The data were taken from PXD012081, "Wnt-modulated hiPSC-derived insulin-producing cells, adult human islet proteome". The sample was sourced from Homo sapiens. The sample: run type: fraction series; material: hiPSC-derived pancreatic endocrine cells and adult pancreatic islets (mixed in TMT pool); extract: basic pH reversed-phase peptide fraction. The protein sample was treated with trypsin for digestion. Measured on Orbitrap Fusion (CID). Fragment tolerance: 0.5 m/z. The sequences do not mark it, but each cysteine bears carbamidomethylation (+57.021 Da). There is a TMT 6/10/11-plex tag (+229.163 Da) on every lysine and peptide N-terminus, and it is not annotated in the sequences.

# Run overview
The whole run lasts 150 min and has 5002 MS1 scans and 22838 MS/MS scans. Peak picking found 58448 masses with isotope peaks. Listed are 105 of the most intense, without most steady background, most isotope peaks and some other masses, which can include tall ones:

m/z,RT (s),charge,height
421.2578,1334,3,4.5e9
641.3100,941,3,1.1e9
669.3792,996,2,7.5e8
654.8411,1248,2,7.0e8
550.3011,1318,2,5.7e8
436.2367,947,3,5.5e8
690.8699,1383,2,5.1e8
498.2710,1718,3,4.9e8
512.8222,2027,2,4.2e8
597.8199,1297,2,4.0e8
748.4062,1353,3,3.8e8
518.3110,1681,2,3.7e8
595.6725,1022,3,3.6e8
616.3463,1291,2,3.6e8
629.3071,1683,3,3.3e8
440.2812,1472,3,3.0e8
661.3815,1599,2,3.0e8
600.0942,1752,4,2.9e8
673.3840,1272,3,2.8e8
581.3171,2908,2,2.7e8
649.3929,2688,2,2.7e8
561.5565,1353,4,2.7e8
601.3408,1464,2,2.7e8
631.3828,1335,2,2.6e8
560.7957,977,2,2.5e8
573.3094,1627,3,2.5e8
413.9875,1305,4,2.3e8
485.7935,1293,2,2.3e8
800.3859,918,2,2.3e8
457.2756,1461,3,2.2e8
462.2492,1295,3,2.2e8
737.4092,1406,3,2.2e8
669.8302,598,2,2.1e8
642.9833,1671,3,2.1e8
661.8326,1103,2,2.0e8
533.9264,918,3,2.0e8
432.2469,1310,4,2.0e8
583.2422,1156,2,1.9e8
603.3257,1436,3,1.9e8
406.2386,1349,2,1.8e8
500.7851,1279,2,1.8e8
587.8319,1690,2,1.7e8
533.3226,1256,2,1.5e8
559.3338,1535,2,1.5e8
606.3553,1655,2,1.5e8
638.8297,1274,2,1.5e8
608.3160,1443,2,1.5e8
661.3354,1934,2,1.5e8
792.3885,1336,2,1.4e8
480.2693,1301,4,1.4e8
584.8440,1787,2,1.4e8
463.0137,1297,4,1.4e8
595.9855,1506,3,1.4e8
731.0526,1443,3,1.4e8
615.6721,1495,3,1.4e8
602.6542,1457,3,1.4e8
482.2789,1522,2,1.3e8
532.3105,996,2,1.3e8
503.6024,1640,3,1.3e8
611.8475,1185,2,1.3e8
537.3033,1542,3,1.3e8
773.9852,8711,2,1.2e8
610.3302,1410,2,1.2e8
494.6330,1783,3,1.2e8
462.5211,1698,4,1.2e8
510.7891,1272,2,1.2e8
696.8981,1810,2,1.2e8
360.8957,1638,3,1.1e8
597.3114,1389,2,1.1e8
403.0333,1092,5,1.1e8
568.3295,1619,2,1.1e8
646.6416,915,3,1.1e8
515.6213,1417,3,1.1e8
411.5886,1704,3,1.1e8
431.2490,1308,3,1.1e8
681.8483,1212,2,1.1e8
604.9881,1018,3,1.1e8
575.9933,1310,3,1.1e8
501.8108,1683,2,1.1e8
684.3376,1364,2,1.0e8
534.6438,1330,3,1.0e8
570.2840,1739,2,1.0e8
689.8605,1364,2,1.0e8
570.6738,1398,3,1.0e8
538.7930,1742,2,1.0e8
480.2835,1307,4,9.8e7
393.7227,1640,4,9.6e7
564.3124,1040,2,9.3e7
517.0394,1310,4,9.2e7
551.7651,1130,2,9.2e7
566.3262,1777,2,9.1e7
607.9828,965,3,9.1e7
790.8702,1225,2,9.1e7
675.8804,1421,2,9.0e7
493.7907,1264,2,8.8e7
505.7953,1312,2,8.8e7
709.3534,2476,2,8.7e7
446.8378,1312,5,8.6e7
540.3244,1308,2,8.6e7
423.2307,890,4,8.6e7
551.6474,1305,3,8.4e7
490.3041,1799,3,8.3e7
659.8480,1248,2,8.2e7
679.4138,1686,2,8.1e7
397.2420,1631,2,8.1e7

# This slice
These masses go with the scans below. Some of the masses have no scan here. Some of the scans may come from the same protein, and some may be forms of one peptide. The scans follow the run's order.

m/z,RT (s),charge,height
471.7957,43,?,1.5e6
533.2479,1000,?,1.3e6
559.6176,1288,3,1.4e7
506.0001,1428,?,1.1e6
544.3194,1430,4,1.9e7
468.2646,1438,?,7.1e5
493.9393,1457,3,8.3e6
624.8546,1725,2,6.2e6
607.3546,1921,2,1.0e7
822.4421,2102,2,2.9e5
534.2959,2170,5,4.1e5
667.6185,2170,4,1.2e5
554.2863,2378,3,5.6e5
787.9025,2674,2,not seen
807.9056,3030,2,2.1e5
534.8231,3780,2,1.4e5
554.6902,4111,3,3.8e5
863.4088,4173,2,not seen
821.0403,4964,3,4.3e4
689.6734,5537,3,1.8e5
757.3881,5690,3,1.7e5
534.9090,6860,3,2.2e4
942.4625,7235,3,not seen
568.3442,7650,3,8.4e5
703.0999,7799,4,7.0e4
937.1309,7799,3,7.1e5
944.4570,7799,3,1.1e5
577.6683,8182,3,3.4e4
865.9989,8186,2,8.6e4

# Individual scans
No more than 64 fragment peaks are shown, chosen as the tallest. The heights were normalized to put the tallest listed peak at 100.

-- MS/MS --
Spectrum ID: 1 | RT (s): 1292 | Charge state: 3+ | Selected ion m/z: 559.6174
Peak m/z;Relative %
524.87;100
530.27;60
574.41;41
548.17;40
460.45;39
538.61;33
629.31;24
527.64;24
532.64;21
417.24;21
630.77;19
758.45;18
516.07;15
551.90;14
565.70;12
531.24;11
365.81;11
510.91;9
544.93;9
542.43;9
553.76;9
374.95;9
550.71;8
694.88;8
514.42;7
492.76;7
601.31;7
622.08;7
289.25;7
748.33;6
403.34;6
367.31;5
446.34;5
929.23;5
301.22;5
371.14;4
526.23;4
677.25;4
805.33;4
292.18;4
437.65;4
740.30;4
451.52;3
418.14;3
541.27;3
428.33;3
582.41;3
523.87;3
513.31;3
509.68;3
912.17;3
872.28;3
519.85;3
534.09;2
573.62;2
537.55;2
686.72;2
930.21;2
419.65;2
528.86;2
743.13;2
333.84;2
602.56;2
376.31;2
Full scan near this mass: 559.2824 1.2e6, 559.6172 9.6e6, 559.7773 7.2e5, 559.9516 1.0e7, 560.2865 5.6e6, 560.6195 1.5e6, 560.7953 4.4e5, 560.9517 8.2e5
Ion assignments:
- 289.25: y2
- 417.24: y3
- 530.27: y4
- 629.31: y5
- 758.45: y6
- 538.61: y9^2
- 582.41: y10^2
- 367.31: b1
- 514.42: b2
- 601.31: b3
- 748.33: b4
- 374.95: b4^2
- 805.33: b5
- 460.45: b6^2
- 524.87: b7^2
- 574.41: b8^2
- 630.77: b9^2
- 694.88: b10^2
- 553.76: precursor-H2O^3
- 418.14: y3 13C
- 531.24: y4 13C
Hits: {"HFSM(ox)GNEVLQNR": "near certain"}

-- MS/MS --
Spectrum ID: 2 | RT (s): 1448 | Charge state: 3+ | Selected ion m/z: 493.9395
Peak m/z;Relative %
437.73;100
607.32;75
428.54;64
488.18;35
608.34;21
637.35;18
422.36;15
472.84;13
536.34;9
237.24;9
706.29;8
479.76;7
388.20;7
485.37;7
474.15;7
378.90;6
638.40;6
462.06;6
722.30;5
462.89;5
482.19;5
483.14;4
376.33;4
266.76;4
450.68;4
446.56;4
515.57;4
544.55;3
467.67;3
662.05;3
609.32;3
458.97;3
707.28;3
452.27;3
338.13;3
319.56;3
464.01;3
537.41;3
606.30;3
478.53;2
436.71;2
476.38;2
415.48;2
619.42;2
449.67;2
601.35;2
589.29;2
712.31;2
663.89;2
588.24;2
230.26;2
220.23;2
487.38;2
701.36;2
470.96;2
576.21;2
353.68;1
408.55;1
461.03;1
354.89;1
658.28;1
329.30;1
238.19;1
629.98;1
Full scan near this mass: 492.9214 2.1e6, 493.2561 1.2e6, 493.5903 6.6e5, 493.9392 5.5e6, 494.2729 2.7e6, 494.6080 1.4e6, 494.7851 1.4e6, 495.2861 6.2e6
Ion assignments:
- 376.33: y1
- 536.34: y2
- 637.35: y3
- 437.73: y5^2
- 607.32: b3
- 422.36: b5^2
- 472.84: b6^2
- 589.29: b3-H2O
- 488.18: precursor-H2O^3
- 537.41: y2 13C
- 608.34: b3 13C
- 638.40: y3 13C
Hits: {"VYDVHTCK": "near certain"}

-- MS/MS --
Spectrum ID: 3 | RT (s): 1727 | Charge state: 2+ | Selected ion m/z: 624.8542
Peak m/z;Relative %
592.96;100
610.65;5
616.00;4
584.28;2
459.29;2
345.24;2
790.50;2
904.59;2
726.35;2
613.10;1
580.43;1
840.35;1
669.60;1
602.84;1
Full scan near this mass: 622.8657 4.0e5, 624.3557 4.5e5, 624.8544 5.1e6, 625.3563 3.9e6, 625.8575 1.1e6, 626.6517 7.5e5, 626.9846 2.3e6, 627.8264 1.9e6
Ion assignments:
- 580.43: y3
- 345.24: b1
- 459.29: b2
- 616.00: precursor-H2O^2
Hits: {"DNPLGM(ox)K": "very likely"}

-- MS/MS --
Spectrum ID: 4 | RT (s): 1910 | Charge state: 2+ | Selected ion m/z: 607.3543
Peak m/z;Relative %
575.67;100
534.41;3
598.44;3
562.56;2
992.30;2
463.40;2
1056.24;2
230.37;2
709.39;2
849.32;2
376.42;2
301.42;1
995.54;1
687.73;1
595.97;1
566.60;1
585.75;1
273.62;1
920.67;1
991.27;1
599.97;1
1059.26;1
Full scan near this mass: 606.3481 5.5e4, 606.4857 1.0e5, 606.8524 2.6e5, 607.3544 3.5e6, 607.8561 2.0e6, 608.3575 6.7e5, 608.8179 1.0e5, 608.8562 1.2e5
Ion assignments:
- 376.42: y1
- 562.56: y3
- 598.44: precursor-H2O^2
Hits: {"AGM(ox)FVSK": "very likely"}

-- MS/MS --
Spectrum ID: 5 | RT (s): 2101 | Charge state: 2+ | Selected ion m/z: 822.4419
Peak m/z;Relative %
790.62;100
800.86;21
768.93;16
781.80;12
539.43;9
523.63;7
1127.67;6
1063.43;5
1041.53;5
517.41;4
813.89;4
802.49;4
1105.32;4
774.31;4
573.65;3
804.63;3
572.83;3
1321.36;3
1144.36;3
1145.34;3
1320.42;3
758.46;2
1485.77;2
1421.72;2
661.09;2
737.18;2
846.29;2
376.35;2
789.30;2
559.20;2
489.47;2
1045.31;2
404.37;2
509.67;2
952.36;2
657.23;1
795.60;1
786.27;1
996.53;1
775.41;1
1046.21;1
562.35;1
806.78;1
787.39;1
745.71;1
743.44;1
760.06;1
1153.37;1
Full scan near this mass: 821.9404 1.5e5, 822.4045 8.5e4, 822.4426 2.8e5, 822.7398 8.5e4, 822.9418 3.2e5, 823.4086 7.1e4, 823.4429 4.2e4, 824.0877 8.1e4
Ion assignments: nothing assigned
Hits: no peptide assigned

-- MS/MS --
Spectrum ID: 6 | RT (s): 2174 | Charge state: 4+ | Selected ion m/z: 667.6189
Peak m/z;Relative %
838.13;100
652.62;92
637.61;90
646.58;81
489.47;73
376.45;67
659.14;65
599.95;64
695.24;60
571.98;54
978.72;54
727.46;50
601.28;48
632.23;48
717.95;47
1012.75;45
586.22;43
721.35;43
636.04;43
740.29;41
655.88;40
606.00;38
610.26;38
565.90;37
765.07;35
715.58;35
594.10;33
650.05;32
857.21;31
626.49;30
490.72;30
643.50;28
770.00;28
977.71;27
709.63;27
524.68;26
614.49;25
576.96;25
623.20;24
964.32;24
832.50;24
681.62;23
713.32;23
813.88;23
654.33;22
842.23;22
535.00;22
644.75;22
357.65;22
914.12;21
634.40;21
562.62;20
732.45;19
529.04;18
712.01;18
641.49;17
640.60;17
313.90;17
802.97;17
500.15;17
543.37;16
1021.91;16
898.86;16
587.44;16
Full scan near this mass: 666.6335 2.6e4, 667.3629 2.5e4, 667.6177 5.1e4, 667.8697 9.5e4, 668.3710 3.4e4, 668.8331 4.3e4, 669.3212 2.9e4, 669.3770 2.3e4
Ion assignments:
- 376.45: y1
- 489.47: y2
- 626.49: y3
- 313.90: y3^2
- 713.32: y4
- 857.21: b10^2
- 571.98: b10^3
- 652.62: b12^3
- 1021.91: b13^2
- 681.62: b13^3
- 765.07: b15^3
Hits: {"LQDKQEHCSQLESHLK": "near certain"}

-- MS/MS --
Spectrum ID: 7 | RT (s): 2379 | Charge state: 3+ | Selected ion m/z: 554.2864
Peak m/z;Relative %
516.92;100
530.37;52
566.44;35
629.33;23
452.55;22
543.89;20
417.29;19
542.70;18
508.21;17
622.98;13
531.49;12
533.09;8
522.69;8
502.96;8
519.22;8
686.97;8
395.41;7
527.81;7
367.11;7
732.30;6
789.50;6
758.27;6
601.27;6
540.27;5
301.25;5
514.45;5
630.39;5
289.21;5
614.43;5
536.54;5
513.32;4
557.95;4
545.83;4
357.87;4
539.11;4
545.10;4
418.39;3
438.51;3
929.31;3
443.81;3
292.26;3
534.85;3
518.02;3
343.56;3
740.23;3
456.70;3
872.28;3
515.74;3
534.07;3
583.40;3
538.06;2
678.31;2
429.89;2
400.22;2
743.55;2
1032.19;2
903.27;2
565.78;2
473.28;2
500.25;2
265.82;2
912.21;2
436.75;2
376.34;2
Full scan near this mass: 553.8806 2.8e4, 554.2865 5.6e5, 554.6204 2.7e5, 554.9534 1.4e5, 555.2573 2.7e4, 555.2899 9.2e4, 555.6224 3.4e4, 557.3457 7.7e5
Compared with scan 1, the neutral mass is about 15.99 Da lighter. Recurring here: that scan's b1, b3, y2, y3, y4, y5 and y6. Shifted by that mass, divided by the ion's charge: scan 1's b4 to 732.30, b5 to 789.50, b6^2 to 452.55, b7^2 to 516.92, b8^2 to 566.44.
Ion assignments:
- 289.21: y2
- 417.29: y3
- 530.37: y4
- 629.33: y5
- 758.27: y6
- 872.28: y7
- 929.31: y8
- 367.11: b1
- 601.27: b3
- 732.30: b4
- 789.50: b5
- 903.27: b6
- 452.55: b6^2
- 516.92: b7^2
- 566.44: b8^2
- 622.98: b9^2
- 686.97: b10^2
- 508.21: b7-NH3^2 or b7-H2O^2
- 418.39: y3 13C
- 531.49: y4 13C
- 630.39: y5 13C
Hits: {"HFSMGNEVLQNR": "near certain"}

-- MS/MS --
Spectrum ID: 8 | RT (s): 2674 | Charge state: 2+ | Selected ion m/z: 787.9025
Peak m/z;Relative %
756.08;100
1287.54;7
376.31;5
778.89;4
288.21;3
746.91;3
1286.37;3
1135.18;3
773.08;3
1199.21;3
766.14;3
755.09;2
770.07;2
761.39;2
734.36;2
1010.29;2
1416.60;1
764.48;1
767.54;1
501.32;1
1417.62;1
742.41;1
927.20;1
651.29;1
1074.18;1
Ion assignments:
- 376.31: y1
- 651.29: y3
- 1199.21: b8
- 778.89: precursor-H2O^2
Hits: {"ATVM(ox)FECDK": "very likely"}

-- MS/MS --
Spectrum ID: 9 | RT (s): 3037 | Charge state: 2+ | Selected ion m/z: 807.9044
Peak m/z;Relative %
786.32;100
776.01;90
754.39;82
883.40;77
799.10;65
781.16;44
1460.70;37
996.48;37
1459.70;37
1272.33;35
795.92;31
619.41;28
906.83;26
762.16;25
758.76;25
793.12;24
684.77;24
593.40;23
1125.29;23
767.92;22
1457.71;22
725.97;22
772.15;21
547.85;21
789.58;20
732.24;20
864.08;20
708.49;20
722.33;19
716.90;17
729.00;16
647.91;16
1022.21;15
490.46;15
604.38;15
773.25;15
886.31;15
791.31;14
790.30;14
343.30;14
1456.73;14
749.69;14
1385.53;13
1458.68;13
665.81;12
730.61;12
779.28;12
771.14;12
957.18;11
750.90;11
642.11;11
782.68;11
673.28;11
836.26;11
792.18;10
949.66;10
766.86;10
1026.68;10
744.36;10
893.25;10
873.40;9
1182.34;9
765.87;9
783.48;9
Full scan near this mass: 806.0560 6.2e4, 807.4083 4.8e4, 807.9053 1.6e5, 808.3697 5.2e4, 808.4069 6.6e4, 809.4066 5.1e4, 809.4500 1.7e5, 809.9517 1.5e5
Ion assignments:
- 593.40: y3
- 722.33: y4
- 996.48: y6
- 343.30: b1
- 490.46: b2
- 619.41: b3
- 779.28: b4
- 799.10: precursor-H2O^2
Hits: {"LFECNECGK": "near certain"}

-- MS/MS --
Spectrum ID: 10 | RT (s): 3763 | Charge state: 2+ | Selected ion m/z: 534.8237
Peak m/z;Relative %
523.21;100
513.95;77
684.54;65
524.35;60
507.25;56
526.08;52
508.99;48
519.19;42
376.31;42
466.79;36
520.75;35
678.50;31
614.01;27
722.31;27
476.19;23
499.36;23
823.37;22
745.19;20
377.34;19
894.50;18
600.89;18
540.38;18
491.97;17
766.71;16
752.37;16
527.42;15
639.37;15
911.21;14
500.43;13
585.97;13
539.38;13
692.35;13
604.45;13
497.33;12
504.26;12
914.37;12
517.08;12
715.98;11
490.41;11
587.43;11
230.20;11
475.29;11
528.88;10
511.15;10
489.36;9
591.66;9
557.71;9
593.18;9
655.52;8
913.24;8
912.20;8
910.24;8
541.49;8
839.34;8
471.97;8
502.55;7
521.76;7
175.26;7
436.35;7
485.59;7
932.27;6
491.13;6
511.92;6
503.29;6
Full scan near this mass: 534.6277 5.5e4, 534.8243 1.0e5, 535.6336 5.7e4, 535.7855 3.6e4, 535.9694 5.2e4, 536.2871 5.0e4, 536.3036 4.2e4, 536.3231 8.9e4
Ion assignments:
- 593.18: y5
- 692.35: y6
- 476.19: b2
- 639.37: b3
- 752.37: b4
- 823.37: b5
- 894.50: b6
- 526.08: precursor-H2O^2
Hits: {"FVYIAAR": "likely"}

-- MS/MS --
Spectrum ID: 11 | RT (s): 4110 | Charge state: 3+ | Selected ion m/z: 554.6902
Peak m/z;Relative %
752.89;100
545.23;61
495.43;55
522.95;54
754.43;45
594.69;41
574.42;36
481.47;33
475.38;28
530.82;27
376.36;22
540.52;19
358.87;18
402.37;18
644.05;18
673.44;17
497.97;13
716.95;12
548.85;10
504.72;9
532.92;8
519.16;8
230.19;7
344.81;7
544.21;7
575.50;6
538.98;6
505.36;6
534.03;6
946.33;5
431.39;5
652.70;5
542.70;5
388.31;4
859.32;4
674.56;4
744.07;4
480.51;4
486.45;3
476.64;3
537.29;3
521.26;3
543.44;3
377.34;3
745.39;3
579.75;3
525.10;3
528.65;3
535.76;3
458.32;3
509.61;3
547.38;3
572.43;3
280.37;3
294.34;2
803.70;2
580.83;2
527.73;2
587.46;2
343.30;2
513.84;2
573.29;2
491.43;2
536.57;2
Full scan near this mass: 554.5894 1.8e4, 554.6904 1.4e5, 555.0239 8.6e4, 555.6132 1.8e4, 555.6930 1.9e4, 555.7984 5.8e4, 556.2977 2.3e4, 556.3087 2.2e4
Ion assignments:
- 376.36: y1
- 475.38: y2
- 574.42: y3
- 673.44: y4
- 587.46: b1
- 358.87: b2^2
- 402.37: b3^2
- 495.43: b4^2
- 545.23: b5^2
- 594.69: b6^2
- 644.05: b7^2
- 548.85: precursor-H2O^3
- 377.34: y1 13C
- 575.50: y3 13C
- 674.56: y4 13C
Hits: {"KESWVVVK": "near certain"}

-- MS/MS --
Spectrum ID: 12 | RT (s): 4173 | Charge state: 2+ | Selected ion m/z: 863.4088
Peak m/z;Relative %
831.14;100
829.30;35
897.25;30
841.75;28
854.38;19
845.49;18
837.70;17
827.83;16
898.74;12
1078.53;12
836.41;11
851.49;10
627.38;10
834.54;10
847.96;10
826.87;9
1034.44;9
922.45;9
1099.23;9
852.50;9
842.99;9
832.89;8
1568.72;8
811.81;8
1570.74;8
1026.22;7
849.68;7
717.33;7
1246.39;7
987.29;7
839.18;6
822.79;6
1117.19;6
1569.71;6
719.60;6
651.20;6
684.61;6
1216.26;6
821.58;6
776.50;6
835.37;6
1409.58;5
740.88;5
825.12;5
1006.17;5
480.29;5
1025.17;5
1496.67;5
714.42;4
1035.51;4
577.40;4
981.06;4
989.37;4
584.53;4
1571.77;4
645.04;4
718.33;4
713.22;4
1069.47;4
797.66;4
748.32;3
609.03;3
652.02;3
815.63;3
Ion assignments:
- 897.25: y7
- 1246.39: y10
- 1409.58: y11
- 480.29: b2
- 627.38: b3
- 714.42: b4
- 829.30: b5
- 989.37: b6
- 1117.19: b7
- 1216.26: b8
- 1099.23: y9 or b7-H2O
- 854.38: precursor-H2O^2
Hits: {"SYFSDCQVSTFR": "near certain"}

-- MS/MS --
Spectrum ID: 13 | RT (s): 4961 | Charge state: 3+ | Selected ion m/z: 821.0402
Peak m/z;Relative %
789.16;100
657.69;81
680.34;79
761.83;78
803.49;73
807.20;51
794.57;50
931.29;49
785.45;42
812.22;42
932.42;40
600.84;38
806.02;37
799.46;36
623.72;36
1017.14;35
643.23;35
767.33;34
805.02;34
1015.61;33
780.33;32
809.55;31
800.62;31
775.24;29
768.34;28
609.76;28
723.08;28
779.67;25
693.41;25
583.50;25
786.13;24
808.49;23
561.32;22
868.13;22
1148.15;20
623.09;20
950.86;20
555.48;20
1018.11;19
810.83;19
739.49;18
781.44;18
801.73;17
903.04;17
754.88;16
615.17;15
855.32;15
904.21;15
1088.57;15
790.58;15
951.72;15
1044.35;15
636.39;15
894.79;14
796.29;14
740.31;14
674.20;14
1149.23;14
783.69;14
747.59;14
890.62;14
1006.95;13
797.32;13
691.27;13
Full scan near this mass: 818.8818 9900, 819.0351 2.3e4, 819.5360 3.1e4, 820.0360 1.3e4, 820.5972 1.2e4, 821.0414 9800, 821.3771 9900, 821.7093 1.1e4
Ion assignments:
- 674.20: y5
- 789.16: y6
- 775.24: y13^2
- 600.84: b9^2
- 657.69: b10^2
- 723.08: b11^2
- 780.33: b12^2
- 950.86: b15^2
- 1015.61: b16^2
- 561.32: y4 or b3-H2O
Hits: {"HPDFADACGLMNNN(deam)IEEQR": "likely", "HPDFADACGLMN(deam)NNIEEQR": "long shot", "HPDFADACGLMNN(deam)NIEEQR": "long shot"}
Localization is not certain.

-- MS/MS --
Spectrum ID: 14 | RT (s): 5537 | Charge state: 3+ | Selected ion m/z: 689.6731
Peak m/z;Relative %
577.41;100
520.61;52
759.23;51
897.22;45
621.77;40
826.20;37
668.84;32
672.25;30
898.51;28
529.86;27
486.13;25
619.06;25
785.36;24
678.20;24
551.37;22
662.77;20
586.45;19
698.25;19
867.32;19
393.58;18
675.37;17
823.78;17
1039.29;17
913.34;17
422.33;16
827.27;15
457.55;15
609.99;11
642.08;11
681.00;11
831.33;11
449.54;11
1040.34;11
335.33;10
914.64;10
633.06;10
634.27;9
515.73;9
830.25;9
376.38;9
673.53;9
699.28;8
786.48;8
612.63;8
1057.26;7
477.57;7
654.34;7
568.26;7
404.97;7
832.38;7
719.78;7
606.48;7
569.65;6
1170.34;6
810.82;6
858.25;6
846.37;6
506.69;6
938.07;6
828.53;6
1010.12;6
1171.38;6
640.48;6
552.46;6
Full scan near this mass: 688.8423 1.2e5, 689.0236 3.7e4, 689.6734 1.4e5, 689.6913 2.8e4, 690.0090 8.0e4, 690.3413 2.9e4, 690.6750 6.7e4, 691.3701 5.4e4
Ion assignments:
- 422.33: y3
- 551.37: y4
- 826.20: y6
- 897.22: y7
- 642.08: y11^2
- 672.25: b4
- 785.36: b5
- 913.34: b6
- 621.77: b10^2
- 759.23: b12^2
- 823.78: b13^2
- 867.32: b14^2
- 654.34: b4-H2O
- 938.07: b15-H2O^2
- 698.25: y5 or y12^2
- 552.46: y4 13C
- 786.48: b5 13C
- 827.27: y6 13C
Hits: {"LEEALQGSLAQM(ox)ESCR": "near certain"}

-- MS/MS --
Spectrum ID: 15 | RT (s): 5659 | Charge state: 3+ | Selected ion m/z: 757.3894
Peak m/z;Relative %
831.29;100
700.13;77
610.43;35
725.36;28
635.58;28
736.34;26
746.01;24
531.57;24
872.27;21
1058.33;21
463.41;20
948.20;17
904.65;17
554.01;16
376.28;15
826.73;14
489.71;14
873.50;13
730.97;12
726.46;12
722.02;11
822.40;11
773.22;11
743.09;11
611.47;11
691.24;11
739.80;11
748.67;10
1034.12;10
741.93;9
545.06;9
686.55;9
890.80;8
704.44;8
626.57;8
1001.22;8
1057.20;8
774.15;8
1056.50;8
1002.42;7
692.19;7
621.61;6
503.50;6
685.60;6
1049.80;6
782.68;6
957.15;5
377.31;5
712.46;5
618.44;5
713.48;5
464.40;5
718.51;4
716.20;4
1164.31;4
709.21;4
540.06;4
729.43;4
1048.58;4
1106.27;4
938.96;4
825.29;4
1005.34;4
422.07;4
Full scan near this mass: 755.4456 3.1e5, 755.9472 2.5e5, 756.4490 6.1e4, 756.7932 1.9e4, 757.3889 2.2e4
Ion assignments:
- 376.28: y1
- 463.41: y2
- 610.43: y3
- 725.36: y4
- 554.01: b7^2
- 635.58: b8^2
- 700.13: b9^2
- 831.29: b11^2
- 904.65: b12^2
- 948.20: b13^2
- 626.57: b8-H2O^2
- 938.96: b13-H2O^2
- 377.31: y1 13C
- 464.40: y2 13C
- 611.47: y3 13C
- 726.46: y4 13C
Hits: {"VRENNYTYEFDFSK": "near certain"}

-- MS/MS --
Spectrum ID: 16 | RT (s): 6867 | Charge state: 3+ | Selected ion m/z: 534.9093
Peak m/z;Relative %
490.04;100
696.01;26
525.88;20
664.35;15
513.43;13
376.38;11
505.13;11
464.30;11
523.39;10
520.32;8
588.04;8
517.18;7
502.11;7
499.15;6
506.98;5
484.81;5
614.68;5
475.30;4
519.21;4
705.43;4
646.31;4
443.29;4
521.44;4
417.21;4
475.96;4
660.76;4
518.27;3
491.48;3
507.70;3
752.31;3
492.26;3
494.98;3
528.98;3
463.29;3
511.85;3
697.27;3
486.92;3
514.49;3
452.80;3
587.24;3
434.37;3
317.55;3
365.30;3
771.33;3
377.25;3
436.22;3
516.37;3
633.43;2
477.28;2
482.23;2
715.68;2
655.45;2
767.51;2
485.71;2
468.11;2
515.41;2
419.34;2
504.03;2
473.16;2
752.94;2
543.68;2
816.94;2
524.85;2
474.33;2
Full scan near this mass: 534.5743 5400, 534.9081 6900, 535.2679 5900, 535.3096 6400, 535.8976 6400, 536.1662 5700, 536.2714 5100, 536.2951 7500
Ion assignments: nothing assigned
Hits: no reliable match

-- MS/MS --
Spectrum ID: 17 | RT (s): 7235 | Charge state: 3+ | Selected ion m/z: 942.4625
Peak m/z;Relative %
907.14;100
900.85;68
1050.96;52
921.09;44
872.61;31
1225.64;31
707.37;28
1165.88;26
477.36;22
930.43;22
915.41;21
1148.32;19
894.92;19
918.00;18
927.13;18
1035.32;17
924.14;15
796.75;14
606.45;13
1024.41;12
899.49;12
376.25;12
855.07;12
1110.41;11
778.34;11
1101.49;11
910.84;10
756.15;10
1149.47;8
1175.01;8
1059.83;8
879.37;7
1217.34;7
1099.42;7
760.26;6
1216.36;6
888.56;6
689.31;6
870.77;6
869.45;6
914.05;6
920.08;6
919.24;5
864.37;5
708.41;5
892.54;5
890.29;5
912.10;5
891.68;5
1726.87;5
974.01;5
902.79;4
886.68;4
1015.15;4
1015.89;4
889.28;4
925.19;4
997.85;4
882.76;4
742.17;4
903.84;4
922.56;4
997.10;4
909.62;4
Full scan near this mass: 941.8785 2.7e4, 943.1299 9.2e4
Ion assignments: nothing assigned
Hits: none found

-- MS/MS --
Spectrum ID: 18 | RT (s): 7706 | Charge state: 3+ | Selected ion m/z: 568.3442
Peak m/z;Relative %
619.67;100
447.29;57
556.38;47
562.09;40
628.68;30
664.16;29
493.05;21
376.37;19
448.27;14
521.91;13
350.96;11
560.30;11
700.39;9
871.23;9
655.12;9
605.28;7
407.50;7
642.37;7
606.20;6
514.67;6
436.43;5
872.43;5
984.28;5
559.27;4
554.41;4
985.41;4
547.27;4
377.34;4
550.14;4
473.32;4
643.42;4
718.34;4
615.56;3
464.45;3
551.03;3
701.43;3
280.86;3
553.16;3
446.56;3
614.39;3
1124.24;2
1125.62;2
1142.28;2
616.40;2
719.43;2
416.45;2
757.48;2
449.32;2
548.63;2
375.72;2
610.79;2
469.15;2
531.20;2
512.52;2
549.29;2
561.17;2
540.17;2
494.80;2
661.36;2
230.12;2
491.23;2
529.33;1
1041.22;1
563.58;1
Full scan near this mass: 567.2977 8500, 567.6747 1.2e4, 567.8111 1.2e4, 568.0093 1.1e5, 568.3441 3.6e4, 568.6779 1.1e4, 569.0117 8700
Ion assignments:
- 376.37: y1
- 473.32: y2
- 700.39: b4
- 350.96: b4^2
- 871.23: b6
- 664.16: b10^2
- 614.39: y9-H2O^2
- 377.34: y1 13C
- 701.43: b4 13C
Hits: {"DIEINGVFIPK": "toss-up"}

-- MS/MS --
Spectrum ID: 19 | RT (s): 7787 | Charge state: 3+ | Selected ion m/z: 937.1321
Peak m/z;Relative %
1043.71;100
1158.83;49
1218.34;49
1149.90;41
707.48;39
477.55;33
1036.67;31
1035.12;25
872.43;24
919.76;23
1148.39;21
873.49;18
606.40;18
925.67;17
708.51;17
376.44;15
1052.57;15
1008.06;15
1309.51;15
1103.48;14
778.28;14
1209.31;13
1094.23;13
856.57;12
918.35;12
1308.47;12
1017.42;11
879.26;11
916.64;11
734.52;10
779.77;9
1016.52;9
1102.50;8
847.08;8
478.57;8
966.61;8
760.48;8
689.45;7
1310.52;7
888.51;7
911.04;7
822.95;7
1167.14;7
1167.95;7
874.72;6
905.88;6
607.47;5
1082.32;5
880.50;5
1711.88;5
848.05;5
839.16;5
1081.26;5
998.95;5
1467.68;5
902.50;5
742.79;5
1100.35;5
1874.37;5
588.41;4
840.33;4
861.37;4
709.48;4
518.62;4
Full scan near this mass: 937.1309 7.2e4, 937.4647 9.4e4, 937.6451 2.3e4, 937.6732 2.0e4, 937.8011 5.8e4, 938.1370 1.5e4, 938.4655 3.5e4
Ion assignments:
- 376.44: y1
- 477.55: y2
- 606.40: y3
- 707.48: y4
- 778.28: y5
- 872.43: b5
- 1148.39: b7
- 1308.47: b8
- 1016.52: b15^2
- 1102.50: b17^2
- 1167.14: b18^2
- 588.41: y3-H2O
- 689.45: y4-H2O
- 760.48: y5-H2O
- 861.37: y6-H2O
- 847.08: b12-H2O^2
- 478.57: y2 13C
- 607.47: y3 13C
- 708.51: y4 13C
Hits: {"QWNTLYLCGTDEYGTATETK": "near certain"}

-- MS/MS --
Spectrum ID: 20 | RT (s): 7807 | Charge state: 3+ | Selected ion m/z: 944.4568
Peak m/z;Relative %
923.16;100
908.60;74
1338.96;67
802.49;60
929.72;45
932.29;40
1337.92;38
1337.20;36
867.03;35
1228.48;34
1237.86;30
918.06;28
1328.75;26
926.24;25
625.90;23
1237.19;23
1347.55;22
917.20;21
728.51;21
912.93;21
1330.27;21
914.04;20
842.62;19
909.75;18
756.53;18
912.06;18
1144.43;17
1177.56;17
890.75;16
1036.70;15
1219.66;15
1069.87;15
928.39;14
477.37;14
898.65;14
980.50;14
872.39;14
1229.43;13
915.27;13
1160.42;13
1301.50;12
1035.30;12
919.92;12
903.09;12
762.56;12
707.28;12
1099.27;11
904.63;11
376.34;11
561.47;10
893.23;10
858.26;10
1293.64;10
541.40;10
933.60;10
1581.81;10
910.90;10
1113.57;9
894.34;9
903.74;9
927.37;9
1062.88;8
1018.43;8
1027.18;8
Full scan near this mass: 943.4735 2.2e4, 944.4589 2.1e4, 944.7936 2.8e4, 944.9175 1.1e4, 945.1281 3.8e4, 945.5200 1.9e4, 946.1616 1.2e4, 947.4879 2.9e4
Ion assignments: nothing assigned
Hits: no peptide assigned

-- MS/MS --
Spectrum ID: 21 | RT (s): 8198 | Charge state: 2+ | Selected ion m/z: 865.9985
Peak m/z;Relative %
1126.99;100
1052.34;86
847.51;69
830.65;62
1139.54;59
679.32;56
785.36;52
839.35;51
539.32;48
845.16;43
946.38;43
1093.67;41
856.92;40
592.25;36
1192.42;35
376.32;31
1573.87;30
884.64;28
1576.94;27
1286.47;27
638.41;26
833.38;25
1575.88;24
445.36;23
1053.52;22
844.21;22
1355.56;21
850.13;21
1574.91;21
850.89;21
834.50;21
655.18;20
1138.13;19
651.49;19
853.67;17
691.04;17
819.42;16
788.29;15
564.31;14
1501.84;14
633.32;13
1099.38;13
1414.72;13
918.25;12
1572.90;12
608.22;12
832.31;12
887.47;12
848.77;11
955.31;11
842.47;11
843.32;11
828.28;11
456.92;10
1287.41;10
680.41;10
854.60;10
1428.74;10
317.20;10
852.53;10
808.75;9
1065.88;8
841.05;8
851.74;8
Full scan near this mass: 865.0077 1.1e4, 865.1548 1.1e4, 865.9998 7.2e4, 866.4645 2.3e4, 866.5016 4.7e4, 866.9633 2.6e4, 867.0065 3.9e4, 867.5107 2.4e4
Ion assignments:
- 376.32: y1
- 539.32: y2
- 638.41: y3
- 785.36: y4
- 884.64: y5
- 955.31: y6
- 1052.34: y7
- 1139.54: y8
- 1286.47: y9
- 1414.72: y10
- 317.20: b1
- 445.36: b2
- 592.25: b3
- 679.32: b4
- 847.51: b6
- 946.38: b7
- 1093.67: b8
- 1192.42: b9
- 1355.56: b10
- 564.31: a3
- 819.42: a6
- 856.92: precursor-H2O^2
- 680.41: b4 13C
- 1053.52: y7 13C
- 1287.41: y9 13C
Hits: {"SQFSPAVFVYK": "near certain"}

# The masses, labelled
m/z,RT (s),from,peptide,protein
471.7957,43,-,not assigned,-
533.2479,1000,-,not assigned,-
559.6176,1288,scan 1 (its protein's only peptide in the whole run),HFSM(ox)GNEVLQNR,VPS16 (rests on one peptide)
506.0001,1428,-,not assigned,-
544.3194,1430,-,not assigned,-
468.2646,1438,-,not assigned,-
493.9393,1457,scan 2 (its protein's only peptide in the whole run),VYDVHTCK,WNT3A (rests on one peptide)
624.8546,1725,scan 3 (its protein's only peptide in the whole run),DNPLGM(ox)K,USP4 (rests on one peptide)
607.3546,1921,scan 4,AGM(ox)FVSK,MARS1
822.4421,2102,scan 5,not assigned,-
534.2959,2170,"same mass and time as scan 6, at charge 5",LQDKQEHCSQLESHLK,EEA1
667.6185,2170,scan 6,LQDKQEHCSQLESHLK,EEA1
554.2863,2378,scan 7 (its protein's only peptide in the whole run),HFSMGNEVLQNR,VPS16 (rests on one peptide)
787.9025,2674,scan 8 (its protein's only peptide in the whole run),ATVM(ox)FECDK,CD46 (rests on one peptide)
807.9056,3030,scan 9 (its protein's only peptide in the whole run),LFECNECGK,ZNF146 (rests on one peptide)
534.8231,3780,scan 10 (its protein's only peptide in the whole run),FVYIAAR (uncertain),"KLHL11, if the peptide is right (rests on one peptide)"
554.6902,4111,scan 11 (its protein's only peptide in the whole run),KESWVVVK,RUSF1 (rests on one peptide)
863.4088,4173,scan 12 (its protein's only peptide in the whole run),SYFSDCQVSTFR,MUC16 (rests on one peptide)
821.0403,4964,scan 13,HPDFADACGLMNNN(deam)IEEQR (site uncertain),DNM1L
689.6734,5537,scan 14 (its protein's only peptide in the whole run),LEEALQGSLAQM(ox)ESCR,P3H3 (rests on one peptide)
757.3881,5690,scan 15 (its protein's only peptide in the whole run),VRENNYTYEFDFSK,TRMT5 (rests on one peptide)
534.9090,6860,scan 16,not assigned,-
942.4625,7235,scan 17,not assigned,-
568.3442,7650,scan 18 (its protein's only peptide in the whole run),DIEINGVFIPK (uncertain),"CYP3A43, if the peptide is right (rests on one peptide)"
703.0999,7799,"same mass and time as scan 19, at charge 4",QWNTLYLCGTDEYGTATETK,MARS1
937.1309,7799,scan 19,QWNTLYLCGTDEYGTATETK,MARS1
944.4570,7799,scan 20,not assigned,-
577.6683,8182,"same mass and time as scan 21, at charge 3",SQFSPAVFVYK,BTN2A1 (or a close relative)
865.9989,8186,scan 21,SQFSPAVFVYK,BTN2A1 (or a close relative)

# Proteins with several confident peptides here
- Scans 4 and 19: 2 peptides of Methionine--tRNA ligase, cytoplasmic (MARS1, P56192). These scans cover residues 302-321 and 657-663 of its 900 residues.